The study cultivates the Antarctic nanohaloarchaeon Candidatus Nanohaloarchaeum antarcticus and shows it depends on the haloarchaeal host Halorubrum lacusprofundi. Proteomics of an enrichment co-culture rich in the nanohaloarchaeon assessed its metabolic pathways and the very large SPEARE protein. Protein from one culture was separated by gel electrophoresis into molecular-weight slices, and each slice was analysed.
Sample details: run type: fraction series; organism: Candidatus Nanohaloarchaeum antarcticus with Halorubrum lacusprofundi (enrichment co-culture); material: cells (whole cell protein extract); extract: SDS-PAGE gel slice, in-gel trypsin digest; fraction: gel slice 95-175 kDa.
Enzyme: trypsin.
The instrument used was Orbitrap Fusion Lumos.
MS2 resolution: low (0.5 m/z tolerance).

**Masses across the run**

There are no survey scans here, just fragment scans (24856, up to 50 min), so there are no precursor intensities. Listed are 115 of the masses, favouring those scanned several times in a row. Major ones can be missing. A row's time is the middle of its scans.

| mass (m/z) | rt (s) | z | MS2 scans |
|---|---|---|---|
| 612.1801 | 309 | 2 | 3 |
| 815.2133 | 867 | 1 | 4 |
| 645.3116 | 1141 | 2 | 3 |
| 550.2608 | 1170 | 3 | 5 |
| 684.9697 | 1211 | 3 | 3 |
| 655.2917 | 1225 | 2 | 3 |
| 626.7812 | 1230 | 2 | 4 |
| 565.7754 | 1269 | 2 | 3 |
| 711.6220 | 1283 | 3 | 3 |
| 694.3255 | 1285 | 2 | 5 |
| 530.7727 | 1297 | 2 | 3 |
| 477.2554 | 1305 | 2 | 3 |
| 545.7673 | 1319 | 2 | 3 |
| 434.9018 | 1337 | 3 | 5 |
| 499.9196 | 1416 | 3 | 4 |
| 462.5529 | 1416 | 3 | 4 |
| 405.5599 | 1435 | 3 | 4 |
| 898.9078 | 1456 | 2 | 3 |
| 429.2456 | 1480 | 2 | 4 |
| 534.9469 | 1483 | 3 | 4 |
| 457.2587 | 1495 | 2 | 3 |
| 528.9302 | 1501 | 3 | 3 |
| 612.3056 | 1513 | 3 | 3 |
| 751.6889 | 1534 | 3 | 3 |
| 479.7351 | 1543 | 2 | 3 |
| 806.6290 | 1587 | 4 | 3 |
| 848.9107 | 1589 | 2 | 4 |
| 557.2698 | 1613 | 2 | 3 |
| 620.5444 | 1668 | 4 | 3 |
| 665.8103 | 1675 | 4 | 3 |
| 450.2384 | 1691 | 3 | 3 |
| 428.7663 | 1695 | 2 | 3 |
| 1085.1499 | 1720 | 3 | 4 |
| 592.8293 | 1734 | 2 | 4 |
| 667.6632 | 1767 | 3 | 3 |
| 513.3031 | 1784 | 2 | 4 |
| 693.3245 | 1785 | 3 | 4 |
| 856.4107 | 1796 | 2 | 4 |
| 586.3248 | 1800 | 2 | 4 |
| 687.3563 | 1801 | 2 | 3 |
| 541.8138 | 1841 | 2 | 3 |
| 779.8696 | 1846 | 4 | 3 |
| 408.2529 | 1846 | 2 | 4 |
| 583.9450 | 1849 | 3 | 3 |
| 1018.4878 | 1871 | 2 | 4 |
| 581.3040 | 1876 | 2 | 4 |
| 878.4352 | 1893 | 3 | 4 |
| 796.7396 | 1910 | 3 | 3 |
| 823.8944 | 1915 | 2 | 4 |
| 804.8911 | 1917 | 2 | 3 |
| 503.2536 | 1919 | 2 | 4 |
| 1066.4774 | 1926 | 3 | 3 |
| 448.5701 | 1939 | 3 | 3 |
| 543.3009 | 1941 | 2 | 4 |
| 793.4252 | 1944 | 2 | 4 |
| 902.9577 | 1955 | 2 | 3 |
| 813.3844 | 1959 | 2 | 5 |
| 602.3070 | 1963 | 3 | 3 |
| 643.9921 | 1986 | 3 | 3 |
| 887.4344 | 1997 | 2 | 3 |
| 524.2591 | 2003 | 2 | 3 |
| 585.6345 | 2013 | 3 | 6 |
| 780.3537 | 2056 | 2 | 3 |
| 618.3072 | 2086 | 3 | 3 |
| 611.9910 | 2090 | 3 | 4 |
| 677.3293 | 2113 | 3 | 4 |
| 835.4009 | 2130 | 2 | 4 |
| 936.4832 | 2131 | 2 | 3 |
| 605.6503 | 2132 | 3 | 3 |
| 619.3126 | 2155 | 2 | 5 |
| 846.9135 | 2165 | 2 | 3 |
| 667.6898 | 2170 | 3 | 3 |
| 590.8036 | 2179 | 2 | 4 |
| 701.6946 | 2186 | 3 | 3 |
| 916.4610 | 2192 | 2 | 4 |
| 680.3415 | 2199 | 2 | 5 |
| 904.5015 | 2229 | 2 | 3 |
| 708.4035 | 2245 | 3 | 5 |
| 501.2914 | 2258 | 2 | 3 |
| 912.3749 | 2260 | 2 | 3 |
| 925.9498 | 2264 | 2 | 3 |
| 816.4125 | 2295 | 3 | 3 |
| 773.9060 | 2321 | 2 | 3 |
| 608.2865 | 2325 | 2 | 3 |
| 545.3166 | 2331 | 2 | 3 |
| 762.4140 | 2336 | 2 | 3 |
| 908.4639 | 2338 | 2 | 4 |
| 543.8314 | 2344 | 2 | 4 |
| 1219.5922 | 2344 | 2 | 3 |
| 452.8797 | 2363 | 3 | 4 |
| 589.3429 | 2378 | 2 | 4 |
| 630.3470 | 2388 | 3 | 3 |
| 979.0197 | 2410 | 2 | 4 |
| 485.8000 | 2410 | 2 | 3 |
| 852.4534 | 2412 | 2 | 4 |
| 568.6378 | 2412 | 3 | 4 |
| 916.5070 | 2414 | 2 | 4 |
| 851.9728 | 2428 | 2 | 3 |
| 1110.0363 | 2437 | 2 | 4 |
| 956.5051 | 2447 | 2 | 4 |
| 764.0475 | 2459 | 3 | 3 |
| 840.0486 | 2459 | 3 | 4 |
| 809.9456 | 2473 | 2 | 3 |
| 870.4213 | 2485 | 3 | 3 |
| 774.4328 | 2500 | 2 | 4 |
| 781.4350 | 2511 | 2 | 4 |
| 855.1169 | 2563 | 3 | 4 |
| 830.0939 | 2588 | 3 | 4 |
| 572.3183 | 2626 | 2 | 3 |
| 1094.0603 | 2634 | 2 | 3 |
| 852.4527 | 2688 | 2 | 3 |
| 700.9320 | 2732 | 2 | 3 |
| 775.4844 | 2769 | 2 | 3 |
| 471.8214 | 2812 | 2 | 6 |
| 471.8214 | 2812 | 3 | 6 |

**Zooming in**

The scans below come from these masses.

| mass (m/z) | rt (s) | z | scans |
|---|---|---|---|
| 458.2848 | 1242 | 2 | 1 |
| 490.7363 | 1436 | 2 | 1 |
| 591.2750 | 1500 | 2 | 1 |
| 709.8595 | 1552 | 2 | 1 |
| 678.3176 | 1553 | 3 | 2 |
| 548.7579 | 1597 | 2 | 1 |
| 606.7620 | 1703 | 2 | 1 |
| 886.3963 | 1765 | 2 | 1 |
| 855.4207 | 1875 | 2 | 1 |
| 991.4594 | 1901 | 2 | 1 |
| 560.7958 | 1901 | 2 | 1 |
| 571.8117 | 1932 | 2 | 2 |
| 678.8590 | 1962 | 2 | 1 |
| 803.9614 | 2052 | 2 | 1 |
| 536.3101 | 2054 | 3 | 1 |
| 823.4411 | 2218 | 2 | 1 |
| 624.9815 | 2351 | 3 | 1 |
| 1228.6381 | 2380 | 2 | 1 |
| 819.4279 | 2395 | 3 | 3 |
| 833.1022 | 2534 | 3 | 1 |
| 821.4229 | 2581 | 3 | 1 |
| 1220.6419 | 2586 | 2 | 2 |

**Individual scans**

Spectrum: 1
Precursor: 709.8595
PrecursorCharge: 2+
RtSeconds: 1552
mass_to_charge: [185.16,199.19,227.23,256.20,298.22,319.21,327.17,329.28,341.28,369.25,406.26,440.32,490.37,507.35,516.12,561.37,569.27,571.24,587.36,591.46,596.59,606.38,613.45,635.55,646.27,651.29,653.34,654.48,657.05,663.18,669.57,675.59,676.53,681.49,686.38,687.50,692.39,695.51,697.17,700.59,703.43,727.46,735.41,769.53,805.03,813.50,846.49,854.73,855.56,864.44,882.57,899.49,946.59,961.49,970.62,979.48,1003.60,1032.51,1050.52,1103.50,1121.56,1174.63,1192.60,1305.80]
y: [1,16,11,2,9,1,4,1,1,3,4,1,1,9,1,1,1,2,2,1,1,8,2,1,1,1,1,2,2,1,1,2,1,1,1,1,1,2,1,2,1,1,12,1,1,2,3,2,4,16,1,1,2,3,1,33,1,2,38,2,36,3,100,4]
Candidate peptides: {"IIAAADEEVTSGSR": "very strong, 99%"}
Fragment ions: 199.19: a2 | 227.23: b2 | 298.22: b3 | 369.25: b4 | 406.26: y4 | 507.35: y5 | 606.38: y6 | 735.41: y7 | 846.49: y8-H2O | 864.44: y8 | 961.49: y9-H2O | 979.48: y9 | 1032.51: y10-H2O | 1050.52: y10 | 1121.56: y11 | 1174.63: y12-H2O | 1192.60: y12 | 1305.80: y13

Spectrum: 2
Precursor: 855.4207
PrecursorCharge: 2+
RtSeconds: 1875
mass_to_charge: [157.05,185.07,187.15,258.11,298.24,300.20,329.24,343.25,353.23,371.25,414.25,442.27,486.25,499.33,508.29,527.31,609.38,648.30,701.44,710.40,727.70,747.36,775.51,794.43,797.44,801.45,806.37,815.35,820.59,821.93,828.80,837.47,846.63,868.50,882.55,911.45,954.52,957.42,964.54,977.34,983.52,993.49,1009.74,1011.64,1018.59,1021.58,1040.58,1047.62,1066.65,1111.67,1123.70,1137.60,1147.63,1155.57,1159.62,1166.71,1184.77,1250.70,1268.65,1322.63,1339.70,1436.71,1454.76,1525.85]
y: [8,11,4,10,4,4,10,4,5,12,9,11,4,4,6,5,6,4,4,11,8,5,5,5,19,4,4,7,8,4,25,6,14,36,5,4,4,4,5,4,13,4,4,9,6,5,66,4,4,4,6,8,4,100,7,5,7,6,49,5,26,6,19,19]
Candidate peptides: {"AIADALDGDASTTYAVR": "very strong, 99%"}
Fragment ions: 185.07: b2 | 343.25: a4 | 353.23: b4-H2O | 371.25: b4 | 414.25: a5 | 442.27: b5 | 508.29: y4 | 527.31: a6 | 609.38: y5 | 710.40: y6 | 727.70: y14++ | 797.44: y7 | 846.63: precursor-H2O++ | 868.50: y8 | 983.52: y9 | 1040.58: y10 | 1137.60: y11-H2O | 1155.57: y11 | 1250.70: y12-H2O | 1268.65: y12 | 1322.63: y13-NH3 | 1339.70: y13 | 1454.76: y14 | 1525.85: y15

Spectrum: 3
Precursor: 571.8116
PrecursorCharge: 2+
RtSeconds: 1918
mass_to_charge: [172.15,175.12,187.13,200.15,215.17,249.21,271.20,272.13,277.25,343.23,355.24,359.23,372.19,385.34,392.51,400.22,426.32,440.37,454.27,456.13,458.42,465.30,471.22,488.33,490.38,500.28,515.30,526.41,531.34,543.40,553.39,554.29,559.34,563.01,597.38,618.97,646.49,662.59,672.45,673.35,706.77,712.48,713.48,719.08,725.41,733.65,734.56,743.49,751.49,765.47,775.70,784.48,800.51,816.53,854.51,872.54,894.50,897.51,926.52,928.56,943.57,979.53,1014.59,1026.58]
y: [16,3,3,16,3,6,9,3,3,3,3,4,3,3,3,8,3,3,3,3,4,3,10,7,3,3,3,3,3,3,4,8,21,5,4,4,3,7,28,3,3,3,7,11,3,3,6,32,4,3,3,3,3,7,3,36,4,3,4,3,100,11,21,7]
Candidate peptides: {"[+57.0215]-AAAEALAELAR": "moderate, 80%", "another sequence or form": "very weak, 20%"}
Fragment ions: 172.15: a2 | 175.12: y1 | 200.15: b2 | 271.20: b3 | 359.23: y3 | 400.22: b4 | 471.22: b5 | 488.33: y4 | 559.34: y5 | 672.45: y6 | 673.35: y6 13C | 725.41: y7-H2O | 743.49: y7 | 784.48: b8 | 854.51: y8-H2O | 872.54: y8 | 897.51: b9 | 926.52: y9-NH3 | 943.57: y9 | 1014.59: y10

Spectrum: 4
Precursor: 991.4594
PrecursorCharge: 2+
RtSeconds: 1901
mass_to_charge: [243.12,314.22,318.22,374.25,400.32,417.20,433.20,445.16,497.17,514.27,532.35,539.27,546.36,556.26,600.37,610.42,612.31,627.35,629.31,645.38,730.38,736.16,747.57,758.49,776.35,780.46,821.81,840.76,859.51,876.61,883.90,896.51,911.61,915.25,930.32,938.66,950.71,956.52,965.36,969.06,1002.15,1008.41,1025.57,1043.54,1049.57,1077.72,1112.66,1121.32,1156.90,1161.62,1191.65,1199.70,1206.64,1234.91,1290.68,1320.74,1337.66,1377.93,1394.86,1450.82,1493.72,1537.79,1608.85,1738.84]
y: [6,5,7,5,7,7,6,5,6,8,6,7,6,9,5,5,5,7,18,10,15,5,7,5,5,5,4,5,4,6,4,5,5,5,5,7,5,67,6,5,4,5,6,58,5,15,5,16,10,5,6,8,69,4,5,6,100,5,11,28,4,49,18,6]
Candidate peptides: not identified

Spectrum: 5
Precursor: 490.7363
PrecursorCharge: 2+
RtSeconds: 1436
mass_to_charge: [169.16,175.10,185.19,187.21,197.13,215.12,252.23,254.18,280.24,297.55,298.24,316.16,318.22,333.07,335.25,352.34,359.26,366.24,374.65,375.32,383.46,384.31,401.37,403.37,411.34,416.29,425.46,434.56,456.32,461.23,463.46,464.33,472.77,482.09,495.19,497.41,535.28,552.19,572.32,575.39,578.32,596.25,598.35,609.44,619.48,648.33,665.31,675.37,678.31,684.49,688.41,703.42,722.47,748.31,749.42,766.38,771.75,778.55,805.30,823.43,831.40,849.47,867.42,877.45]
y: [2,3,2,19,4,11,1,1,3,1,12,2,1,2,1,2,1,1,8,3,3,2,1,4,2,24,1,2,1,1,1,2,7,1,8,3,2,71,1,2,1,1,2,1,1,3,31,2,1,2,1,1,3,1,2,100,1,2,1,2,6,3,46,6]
Candidate peptides: {"ITTLGC[+57.0215]C[+57.0215]R": "very strong, 99%"}
Fragment ions: 175.10: y1 | 187.21: a2 | 197.13: b2-H2O | 215.12: b2 | 298.24: b3-H2O | 316.16: b3 | 333.07: y5++ | 374.65: y6-H2O++ | 495.19: y3 | 535.28: y4-NH3 | 552.19: y4 | 648.33: y5-NH3 | 665.31: y5 | 766.38: y6 | 849.47: y7-H2O | 867.42: y7

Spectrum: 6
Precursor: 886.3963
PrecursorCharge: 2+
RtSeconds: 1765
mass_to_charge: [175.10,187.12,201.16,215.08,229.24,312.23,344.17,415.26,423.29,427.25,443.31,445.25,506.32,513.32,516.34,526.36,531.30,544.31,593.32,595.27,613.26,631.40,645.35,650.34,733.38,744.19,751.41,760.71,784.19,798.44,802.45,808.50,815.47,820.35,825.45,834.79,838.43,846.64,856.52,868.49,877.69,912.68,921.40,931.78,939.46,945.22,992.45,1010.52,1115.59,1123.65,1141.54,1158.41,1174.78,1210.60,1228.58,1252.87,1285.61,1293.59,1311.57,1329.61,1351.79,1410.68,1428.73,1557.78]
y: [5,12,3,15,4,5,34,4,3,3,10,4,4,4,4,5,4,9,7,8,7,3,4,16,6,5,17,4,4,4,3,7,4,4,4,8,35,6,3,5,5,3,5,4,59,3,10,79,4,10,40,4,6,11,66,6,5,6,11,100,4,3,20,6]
Candidate peptides: {"DVEVTSMATSTGSMAER": "very strong, 99%"}
Fragment ions: 175.10: y1 | 187.12: a2 | 215.08: b2 | 344.17: b3 | 415.26: a4 | 443.31: b4 | 506.32: y4 | 516.34: a5 | 526.36: b5-H2O | 544.31: b5 | 593.32: y5 | 613.26: b6-H2O | 631.40: b6 | 650.34: y6 | 733.38: y7-H2O | 751.41: y7 | 815.47: b8-H2O | 838.43: y8 | 921.40: y9-H2O | 939.46: y9 | 992.45: y10-H2O | 1010.52: y10 | 1123.65: y11-H2O | 1141.54: y11 | 1210.60: y12-H2O | 1228.58: y12 | 1311.57: y13-H2O | 1329.61: y13 | 1410.68: y14-H2O | 1428.73: y14 | 1557.78: y15

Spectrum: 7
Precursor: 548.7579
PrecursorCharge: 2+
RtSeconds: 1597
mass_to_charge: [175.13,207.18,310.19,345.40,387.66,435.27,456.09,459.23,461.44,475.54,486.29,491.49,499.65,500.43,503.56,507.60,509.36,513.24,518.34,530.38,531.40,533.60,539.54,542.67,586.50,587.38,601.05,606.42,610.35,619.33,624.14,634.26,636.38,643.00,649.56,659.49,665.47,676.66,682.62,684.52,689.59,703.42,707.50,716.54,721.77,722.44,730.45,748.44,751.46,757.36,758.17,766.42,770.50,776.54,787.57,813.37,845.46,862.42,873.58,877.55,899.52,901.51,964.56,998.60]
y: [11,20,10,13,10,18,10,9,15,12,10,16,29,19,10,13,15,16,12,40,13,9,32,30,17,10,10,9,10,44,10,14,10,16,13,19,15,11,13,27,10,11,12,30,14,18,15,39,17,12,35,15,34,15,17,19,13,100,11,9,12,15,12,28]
Candidate peptides: {"AYNEALMER": "strong, 90%"}
Fragment ions: 175.13: y1 | 207.18: a2 | 310.19: y5++ | 435.27: y3 | 513.24: y8++ | 539.54: precursor-H2O++ | 619.33: y5 | 748.44: y6 | 845.46: y7-NH3 | 862.42: y7

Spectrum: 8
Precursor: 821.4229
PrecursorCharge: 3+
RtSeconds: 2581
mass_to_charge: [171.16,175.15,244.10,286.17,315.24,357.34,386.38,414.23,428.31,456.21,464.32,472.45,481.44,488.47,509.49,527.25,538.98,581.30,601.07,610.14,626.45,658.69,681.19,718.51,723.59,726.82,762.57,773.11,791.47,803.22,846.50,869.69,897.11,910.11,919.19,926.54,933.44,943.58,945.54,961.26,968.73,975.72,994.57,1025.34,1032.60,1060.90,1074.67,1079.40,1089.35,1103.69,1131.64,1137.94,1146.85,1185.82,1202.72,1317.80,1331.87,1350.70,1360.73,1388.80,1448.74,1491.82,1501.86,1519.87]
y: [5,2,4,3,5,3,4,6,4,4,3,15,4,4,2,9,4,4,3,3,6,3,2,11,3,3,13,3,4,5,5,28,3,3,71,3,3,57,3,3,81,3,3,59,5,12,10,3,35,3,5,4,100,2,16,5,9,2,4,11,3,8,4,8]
Candidate peptides: {"AVDGALVVVDAVEGAMPQTETVLR and a sodium ion in place of a proton (+21.982 Da), position not fixed by the fragments": "strong, 90%"}
Fragment ions: 171.16: b2 | 175.15: y1 | 286.17: b3 | 315.24: a4 | 414.23: b5 | 472.45: y8++ | 488.47: y4 | 527.25: b6 | 626.45: b7 | 718.51: y6 | 846.50: y7 | 869.69: y16++ | 910.11: y17-H2O++ | 919.19: y17++ | 926.54: y8-NH3 | 943.58: y8 | 968.73: y18++ | 1025.34: y19++ | 1032.60: b11 | 1060.90: y20++ | 1074.67: y9 | 1089.35: y21++ | 1131.64: b12 | 1146.85: y22++ | 1202.72: y11 | 1317.80: b14 | 1331.87: y12 | 1388.80: b15 | 1519.87: b16

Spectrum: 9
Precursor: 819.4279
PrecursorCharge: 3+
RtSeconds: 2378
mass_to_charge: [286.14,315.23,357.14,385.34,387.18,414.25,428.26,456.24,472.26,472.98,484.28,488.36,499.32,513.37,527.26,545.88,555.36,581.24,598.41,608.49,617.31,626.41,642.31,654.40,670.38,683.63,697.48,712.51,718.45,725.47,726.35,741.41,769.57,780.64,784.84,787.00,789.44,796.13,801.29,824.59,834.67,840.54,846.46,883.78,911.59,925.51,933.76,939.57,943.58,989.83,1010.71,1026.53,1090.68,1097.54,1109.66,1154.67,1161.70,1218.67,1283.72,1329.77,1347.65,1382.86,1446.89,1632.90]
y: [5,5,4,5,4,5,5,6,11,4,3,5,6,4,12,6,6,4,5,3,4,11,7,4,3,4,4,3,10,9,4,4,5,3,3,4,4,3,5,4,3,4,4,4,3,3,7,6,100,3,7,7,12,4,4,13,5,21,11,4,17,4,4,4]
Compared with scan 8, this peptide measures about 5.99 Da lighter. Recurring here: scan 8's b5, b6, b7, y4, y6, y7, y8 and y8++.
Candidate peptides: {"AVDGALVVVDAVEGAM[+15.9949]PQTETVLR": "very strong, 99%"}
Fragment ions: 286.14: b3 | 315.23: a4 | 414.25: b5 | 472.26: y8++ | 488.36: y4 | 499.32: a6 | 527.26: b6 | 555.36: b12++ | 598.41: a7 | 617.31: y5 | 626.41: b7 | 697.48: a8 | 718.45: y6 | 725.47: b8 | 726.35: b8 13C | 824.59: b9 | 846.46: y7 | 925.51: y8-H2O | 939.57: b10 | 943.58: y8 | 1010.71: b11 | 1026.53: b21-H2O++ | 1090.68: y9 | 1109.66: b12 | 1161.70: y10 | 1218.67: y11 | 1347.65: y12 | 1446.89: y13 | 1632.90: y15

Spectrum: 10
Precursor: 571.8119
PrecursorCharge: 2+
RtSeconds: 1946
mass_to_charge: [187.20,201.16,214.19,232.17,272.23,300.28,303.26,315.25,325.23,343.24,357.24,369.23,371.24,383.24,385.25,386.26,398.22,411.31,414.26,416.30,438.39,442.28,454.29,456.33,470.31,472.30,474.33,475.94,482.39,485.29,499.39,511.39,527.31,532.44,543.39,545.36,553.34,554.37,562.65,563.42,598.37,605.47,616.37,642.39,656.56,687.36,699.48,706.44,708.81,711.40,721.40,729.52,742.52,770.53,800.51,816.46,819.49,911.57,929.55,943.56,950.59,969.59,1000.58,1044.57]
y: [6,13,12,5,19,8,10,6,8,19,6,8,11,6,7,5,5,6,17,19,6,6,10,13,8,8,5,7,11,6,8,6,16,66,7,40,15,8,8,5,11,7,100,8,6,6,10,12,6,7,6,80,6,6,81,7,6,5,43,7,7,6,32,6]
Candidate peptides: none found

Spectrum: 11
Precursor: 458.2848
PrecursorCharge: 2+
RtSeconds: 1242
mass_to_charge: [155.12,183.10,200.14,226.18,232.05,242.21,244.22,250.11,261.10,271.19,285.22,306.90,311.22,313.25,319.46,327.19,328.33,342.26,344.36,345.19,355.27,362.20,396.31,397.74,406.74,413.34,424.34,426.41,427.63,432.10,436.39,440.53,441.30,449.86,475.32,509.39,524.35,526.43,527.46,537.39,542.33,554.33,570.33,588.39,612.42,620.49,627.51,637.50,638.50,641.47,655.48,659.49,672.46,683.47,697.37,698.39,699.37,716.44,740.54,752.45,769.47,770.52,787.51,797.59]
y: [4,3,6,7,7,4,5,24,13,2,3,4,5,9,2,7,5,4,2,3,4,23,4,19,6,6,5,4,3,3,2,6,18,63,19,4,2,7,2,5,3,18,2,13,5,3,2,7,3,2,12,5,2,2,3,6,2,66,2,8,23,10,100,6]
Candidate peptides: {"KAGAIITNK": "very strong, 99%"}
Fragment ions: 183.10: b2-NH3 | 200.14: b2 | 244.22: y2-NH3 | 261.10: y2 | 311.22: b4-NH3 | 345.19: y3-NH3 | 362.20: y3 | 413.34: a5 | 424.34: b5-NH3 | 441.30: b5 | 475.32: y4 | 526.43: a6 | 537.39: b6-NH3 | 554.33: b6 | 570.33: y5-H2O | 588.39: y5 | 637.50: b7-H2O | 641.47: y6-H2O | 655.48: b7 | 659.49: y6 | 698.39: y7-H2O | 716.44: y7 | 752.45: b8-NH3 | 769.47: b8 | 770.52: b8 13C | 787.51: y8

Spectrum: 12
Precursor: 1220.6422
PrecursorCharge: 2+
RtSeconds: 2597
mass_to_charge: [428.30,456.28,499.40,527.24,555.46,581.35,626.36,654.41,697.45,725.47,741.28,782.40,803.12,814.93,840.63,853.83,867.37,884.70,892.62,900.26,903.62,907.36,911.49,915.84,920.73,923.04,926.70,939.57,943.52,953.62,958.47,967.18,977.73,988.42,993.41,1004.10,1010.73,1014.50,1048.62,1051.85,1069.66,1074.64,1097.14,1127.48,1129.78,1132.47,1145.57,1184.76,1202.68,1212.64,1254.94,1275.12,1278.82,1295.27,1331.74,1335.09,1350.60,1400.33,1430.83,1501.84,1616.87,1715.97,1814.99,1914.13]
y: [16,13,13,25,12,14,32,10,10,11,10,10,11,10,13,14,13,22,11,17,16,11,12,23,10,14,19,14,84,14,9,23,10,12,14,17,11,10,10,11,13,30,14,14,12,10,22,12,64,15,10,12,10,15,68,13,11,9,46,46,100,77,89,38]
Relative to scan 9, this peptide measures about 15.99 Da lighter. Shared peaks include that scan's b6, b7, b8, b10, b11 and y8. Moved by the same mass: that scan's y9 to 1074.64, y10 to 1145.57, y11 to 1202.68, y12 to 1331.74, y13 to 1430.83.
Candidate peptides: {"AVDGALVVVDAVEGAMPQTETVLR": "very strong, 99%"}
Fragment ions: 499.40: a6 | 527.24: b6 | 626.36: b7 | 697.45: a8 | 725.47: b8 | 911.49: a10 | 939.57: b10 | 943.52: y8 | 1010.73: b11 | 1074.64: y9 | 1145.57: y10 | 1202.68: y11 | 1331.74: y12 | 1430.83: y13 | 1501.84: y14 | 1616.87: y15 | 1715.97: y16 | 1814.99: y17 | 1914.13: y18

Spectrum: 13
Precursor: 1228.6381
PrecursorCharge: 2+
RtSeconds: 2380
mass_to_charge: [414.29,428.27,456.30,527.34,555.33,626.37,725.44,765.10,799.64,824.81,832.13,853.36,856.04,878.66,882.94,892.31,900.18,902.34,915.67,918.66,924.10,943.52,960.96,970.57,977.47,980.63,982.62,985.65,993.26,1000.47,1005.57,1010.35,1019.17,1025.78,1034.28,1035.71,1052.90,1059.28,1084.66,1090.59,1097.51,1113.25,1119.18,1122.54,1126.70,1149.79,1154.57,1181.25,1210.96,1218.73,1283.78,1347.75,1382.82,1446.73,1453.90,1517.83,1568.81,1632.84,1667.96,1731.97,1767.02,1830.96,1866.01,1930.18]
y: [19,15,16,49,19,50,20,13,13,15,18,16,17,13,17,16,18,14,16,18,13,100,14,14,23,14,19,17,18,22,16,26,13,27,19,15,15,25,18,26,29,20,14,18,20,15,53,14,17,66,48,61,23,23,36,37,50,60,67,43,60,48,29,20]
Same neutral mass as scan 9, in a different charge state and at about the same time. The peaks in common include that scan's b7, b8, y8, y9, y11, y12, y13 and y15.
Candidate peptides: {"AVDGALVVVDAVEGAM[+15.9949]PQTETVLR": "strong, 90%"}
Fragment ions: 414.29: b5 | 527.34: b6 | 626.37: b7 | 725.44: b8 | 943.52: y8 | 982.62: a11 | 1090.59: y9 | 1218.73: y11 | 1347.75: y12 | 1446.73: y13 | 1517.83: y14 | 1632.84: y15 | 1731.97: y16 | 1830.96: y17 | 1930.18: y18

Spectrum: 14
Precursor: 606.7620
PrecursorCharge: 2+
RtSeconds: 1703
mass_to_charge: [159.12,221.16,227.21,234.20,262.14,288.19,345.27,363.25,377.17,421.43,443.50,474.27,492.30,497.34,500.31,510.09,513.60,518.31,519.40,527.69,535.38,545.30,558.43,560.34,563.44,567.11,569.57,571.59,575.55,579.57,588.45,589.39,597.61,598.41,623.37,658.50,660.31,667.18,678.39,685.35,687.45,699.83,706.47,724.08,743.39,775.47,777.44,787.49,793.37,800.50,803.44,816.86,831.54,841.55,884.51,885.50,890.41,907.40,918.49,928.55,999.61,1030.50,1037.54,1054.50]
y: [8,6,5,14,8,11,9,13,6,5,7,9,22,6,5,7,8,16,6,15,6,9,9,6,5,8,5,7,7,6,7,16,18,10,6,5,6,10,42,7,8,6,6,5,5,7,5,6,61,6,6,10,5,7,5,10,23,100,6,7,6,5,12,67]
Candidate peptides: {"GTFNDWEESK": "very strong, 99%"}
Fragment ions: 234.20: y2 | 288.19: b3-H2O | 345.27: y3-H2O | 363.25: y3 | 474.27: y4-H2O | 492.30: y4 | 518.31: b5-NH3 | 519.40: b5-NH3 13C | 527.69: y8++ | 535.38: b5 | 597.61: precursor-H2O++ | 660.31: y5-H2O | 678.39: y5 | 775.47: y6-H2O | 793.37: y6 | 890.41: y7-NH3 | 907.40: y7 | 1037.54: y8-NH3 | 1054.50: y8

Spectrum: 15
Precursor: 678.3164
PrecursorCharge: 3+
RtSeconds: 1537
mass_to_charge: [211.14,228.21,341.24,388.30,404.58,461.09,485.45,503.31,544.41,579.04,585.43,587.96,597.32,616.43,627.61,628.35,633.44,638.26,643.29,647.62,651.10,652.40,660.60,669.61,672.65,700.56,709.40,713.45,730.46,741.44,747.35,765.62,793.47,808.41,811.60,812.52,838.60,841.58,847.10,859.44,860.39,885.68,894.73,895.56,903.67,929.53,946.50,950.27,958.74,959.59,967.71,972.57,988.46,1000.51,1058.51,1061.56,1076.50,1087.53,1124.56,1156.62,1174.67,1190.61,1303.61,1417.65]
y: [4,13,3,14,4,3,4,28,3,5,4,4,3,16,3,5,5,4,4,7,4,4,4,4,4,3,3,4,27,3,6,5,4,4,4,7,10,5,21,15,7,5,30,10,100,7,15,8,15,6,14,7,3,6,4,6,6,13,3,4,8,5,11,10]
Candidate peptides: {"VQLARDEC[+57.0215]DSENLDAAAR": "very strong, 99%"}
Fragment ions: 211.14: b2-NH3 | 228.21: b2 | 341.24: b3 | 388.30: y4 | 503.31: y5 | 544.41: b9++ | 587.96: b10++ | 616.43: y6 | 652.40: b11++ | 709.40: b12++ | 713.45: y7-NH3 | 730.46: y7 | 811.60: y14++ | 812.52: b7 | 841.58: y8-H2O | 847.10: y15++ | 894.73: b16++ or y16-H2O++ | 903.67: y16++ | 929.53: y9-NH3 | 946.50: y9 | 958.74: y17-H2O++ | 967.71: y17++ | 972.57: b8 | 1061.56: y10 | 1087.53: b9 | 1156.62: b10-H2O | 1174.67: b10 | 1303.61: b11 | 1417.65: b12

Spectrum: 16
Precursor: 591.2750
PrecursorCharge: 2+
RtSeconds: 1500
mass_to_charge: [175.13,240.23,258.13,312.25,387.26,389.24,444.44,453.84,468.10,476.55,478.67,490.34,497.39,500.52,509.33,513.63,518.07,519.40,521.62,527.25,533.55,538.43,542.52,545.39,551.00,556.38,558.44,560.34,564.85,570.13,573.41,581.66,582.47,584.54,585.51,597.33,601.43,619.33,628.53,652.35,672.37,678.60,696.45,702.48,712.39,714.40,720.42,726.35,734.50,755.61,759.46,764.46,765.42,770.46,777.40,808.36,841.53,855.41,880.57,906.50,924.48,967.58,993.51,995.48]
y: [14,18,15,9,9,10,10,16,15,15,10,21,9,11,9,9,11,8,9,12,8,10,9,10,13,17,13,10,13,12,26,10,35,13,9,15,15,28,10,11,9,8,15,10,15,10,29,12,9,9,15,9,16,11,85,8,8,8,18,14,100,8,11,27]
Candidate peptides: {"EQFGTETVDR": "very strong, 99%"}
Fragment ions: 175.13: y1 | 258.13: b2 | 387.26: b3-H2O | 389.24: y3 | 490.34: y4 | 582.47: precursor-H2O++ | 619.33: y5 | 720.42: y6 | 777.40: y7 | 906.50: y8-H2O | 924.48: y8

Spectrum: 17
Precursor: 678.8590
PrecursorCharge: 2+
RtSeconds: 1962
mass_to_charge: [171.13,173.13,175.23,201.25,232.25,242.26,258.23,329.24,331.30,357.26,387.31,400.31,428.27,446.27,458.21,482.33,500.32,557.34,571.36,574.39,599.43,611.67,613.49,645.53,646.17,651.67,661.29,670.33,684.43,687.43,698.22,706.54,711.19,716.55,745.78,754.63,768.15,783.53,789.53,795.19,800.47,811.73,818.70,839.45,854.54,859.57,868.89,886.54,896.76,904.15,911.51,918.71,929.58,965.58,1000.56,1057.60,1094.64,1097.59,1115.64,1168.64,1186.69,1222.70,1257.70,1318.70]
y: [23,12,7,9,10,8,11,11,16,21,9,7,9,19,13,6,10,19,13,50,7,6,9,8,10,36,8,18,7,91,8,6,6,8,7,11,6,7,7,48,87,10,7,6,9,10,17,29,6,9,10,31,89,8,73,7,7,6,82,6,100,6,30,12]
Candidate peptides: {"VAADAELLQDVGR": "very strong, 99%"}
Fragment ions: 171.13: b2 | 175.23: y1 | 232.25: y2 | 242.26: b3 | 329.24: a4 | 331.30: y3 | 357.26: b4 | 400.31: a5 | 428.27: b5 | 446.27: y4 | 557.34: b6 | 574.39: y5 | 687.43: y6 | 800.47: y7 | 911.51: b9 | 929.58: y8 | 1000.56: y9 | 1115.64: y10 | 1168.64: y11-H2O | 1186.69: y11 | 1257.70: y12

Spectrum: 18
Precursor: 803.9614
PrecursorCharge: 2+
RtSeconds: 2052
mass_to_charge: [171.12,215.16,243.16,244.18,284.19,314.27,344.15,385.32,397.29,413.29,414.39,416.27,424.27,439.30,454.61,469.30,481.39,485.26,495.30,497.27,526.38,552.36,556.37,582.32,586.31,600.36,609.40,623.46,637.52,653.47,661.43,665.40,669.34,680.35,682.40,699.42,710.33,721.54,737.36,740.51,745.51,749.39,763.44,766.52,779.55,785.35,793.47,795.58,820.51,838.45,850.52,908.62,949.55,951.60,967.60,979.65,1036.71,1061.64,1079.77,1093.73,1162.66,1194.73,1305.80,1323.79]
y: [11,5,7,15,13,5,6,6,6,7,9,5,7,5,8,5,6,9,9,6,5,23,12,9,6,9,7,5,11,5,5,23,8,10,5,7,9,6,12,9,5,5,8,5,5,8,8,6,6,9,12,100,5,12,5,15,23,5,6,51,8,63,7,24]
Candidate peptides: {"VALETGGAPAALAAGIPK": "very strong, 99%"}
Fragment ions: 171.12: b2 | 244.18: y2 | 284.19: b3 | 385.32: a4 | 397.29: y4-NH3 | 413.29: b4 | 414.39: y4 | 485.26: y5 | 497.27: b5-NH3 | 556.37: y6 | 600.36: a7 | 669.34: y7 | 699.42: b8 | 740.51: y8 | 745.51: y17-H2O++ | 850.52: b10-NH3 | 908.62: y10 | 979.65: y11 | 1036.71: y12 | 1093.73: y13 | 1194.73: y14 | 1305.80: y15-H2O | 1323.79: y15

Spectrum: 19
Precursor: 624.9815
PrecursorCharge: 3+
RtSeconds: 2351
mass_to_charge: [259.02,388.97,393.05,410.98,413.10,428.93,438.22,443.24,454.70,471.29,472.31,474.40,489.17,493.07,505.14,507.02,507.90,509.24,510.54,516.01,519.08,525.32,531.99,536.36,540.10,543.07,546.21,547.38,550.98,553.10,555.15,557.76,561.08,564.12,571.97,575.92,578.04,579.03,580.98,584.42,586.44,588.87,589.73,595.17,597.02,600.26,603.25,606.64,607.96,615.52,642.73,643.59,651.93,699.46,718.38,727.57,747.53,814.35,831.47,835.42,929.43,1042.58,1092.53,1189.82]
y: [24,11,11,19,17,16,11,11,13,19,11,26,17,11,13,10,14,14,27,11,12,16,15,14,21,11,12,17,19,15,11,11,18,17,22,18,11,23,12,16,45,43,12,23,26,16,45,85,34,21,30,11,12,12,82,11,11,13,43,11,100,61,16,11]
Candidate peptides: {"RGTGVDLDDLLDEAIDR": "very strong, 99%"}
Fragment ions: 471.29: b5 | 474.40: y4 | 586.44: b6 | 603.25: y5 | 699.46: b7 | 718.38: y6 | 831.47: y7 | 929.43: b9 | 1042.58: b10

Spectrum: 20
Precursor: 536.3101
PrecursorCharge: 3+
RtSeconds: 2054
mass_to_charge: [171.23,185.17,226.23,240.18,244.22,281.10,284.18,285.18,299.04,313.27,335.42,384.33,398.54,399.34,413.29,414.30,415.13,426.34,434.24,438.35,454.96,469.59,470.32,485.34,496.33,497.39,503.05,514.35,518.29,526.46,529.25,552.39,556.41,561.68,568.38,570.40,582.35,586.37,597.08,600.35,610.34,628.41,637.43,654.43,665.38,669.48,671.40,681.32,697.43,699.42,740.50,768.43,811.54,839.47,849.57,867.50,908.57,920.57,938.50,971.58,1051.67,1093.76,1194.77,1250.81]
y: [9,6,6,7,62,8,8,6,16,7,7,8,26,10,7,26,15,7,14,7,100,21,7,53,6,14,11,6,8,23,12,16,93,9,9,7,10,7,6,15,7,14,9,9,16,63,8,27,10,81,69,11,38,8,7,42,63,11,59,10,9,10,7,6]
The same neutral mass as scan 18, at another charge and at about the same time. Shared peaks include that scan's y4, y5, y6, y7, y8, y10, y13 and y14.
Candidate peptides: {"VALETGGAPAALAAGIPK": "very strong, 99%"}
Fragment ions: 171.23: b2 | 226.23: y2-H2O | 244.22: y2 | 284.18: b3 | 335.42: y7++ | 413.29: b4 | 414.30: y4 | 434.24: b10++ | 454.96: y10++ | 469.59: b11++ | 485.34: y5 | 496.33: b5-H2O | 514.35: b5 | 526.46: b12++ | 556.41: y6 | 561.68: b13++ | 600.35: a7 | 610.34: b7-H2O | 628.41: b7 | 669.48: y7 | 671.40: a8 | 681.32: b8-H2O | 699.42: b8 | 740.50: y8 | 811.54: y9 | 849.57: b10-H2O | 867.50: b10 | 908.57: y10 | 938.50: b11 | 1051.67: b12 | 1093.76: y13 | 1194.77: y14 | 1250.81: b15

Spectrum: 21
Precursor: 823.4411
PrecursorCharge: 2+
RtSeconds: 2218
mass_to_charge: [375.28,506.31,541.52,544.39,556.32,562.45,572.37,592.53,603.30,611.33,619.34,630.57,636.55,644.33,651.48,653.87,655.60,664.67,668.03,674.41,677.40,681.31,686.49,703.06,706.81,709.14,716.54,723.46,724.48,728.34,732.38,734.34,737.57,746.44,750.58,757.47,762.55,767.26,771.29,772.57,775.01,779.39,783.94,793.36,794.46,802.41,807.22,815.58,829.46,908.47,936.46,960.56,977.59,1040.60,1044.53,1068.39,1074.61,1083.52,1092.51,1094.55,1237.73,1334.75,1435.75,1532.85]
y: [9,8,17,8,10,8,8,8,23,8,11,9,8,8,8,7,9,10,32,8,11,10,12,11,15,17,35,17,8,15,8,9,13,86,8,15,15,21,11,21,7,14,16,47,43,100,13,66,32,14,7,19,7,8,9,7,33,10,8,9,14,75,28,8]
Candidate peptides: {"IPTPYNMIISVNQR": "very strong, 99%"}
Fragment ions: 544.39: a5 | 572.37: b5 | 603.30: y5 | 619.34: y10++ | 668.03: y11++ | 686.49: b6 | 716.54: y6 | 829.46: y7 | 960.56: y8 | 1074.61: y9 | 1237.73: y10 | 1334.75: y11 | 1435.75: y12 | 1532.85: y13

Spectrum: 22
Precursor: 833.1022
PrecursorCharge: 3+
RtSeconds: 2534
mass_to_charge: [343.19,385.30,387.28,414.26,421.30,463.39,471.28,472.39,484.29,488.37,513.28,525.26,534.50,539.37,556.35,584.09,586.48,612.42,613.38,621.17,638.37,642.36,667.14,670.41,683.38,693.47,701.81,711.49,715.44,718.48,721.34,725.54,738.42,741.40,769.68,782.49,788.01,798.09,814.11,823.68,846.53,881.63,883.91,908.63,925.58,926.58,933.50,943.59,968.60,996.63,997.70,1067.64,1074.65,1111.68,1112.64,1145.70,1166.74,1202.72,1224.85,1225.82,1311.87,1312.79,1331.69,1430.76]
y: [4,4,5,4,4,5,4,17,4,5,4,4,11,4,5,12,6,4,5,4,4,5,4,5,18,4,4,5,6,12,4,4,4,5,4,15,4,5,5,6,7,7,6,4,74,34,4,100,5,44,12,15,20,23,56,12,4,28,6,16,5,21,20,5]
Relative to scan 12, this peptide measures about 57.01 Da heavier. The peaks in common include that scan's y8, y9, y10, y11, y12 and y13. Shifted by that mass: scan 12's b7 to 683.38, b8 to 782.49, b10 to 996.63, b11 to 1067.64.
Candidate peptides: {"[+57.0215]-AVDGALVVVDAVEGAMPQTETVLR": "moderate, 70%", "another sequence or form": "very weak, 30%"}
Fragment ions: 343.19: b3 | 387.28: y3 | 471.28: b5 | 472.39: y8++ | 488.37: y4 | 534.50: b11++ | 556.35: a6 | 584.09: b12++ | 683.38: b7 | 718.48: y6 | 782.49: b8 | 846.53: y7 | 925.58: y8-H2O | 926.58: y8-H2O 13C | 943.59: y8 | 968.60: a10 | 996.63: b10 | 997.70: b10 13C | 1067.64: b11 | 1074.65: y9 | 1145.70: y10 | 1166.74: b12 | 1202.72: y11 | 1331.69: y12 | 1430.76: y13

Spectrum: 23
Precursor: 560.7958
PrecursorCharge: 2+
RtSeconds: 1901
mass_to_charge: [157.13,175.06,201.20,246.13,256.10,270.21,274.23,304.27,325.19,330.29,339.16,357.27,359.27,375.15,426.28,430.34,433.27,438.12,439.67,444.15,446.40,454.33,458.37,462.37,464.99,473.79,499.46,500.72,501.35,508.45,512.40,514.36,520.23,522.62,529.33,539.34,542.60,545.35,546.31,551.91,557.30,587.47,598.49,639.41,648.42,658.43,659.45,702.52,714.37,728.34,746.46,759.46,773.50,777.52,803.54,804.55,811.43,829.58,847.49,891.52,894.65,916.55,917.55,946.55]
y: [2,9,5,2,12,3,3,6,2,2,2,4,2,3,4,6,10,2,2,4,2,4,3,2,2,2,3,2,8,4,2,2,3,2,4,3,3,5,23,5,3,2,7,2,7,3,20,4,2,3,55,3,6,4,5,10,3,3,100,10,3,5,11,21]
Candidate peptides: {"SSVTSLLEER": "very strong, 99%"}
Fragment ions: 175.06: y1 or b2 | 256.10: b3-H2O | 274.23: b3 | 304.27: y2 | 357.27: b4-H2O | 375.15: b4 | 433.27: y3 | 529.33: y4-NH3 | 546.31: y4 | 557.30: b6-H2O | 659.45: y5 | 728.34: y6-H2O | 746.46: y6 | 847.49: y7 | 946.55: y8 or b9

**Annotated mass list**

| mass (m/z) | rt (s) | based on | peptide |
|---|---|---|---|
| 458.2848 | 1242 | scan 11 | KAGAIITNK |
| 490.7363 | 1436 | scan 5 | ITTLGC[+57.0215]C[+57.0215]R |
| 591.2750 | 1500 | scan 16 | EQFGTETVDR |
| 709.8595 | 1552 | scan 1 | IIAAADEEVTSGSR |
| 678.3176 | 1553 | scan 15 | VQLARDEC[+57.0215]DSENLDAAAR |
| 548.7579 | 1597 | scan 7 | AYNEALMER |
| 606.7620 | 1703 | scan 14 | GTFNDWEESK |
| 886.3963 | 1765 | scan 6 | DVEVTSMATSTGSMAER |
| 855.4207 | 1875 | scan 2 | AIADALDGDASTTYAVR |
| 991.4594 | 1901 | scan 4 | no label |
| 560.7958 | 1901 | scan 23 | SSVTSLLEER |
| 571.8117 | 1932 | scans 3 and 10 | [+57.0215]-AAAEALAELAR (uncertain) |
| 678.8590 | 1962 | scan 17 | VAADAELLQDVGR |
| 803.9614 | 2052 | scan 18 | VALETGGAPAALAAGIPK |
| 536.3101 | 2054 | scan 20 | VALETGGAPAALAAGIPK |
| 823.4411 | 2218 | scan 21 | IPTPYNMIISVNQR |
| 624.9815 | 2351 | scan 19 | RGTGVDLDDLLDEAIDR |
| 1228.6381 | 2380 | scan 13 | AVDGALVVVDAVEGAM[+15.9949]PQTETVLR |
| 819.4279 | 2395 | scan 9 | AVDGALVVVDAVEGAM[+15.9949]PQTETVLR |
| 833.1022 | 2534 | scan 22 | [+57.0215]-AVDGALVVVDAVEGAMPQTETVLR (uncertain) |
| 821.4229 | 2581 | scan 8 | AVDGALVVVDAVEGAMPQTETVLR plus a sodium ion in place of a proton (+21.982 Da), site not determined |
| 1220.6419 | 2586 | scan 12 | AVDGALVVVDAVEGAMPQTETVLR |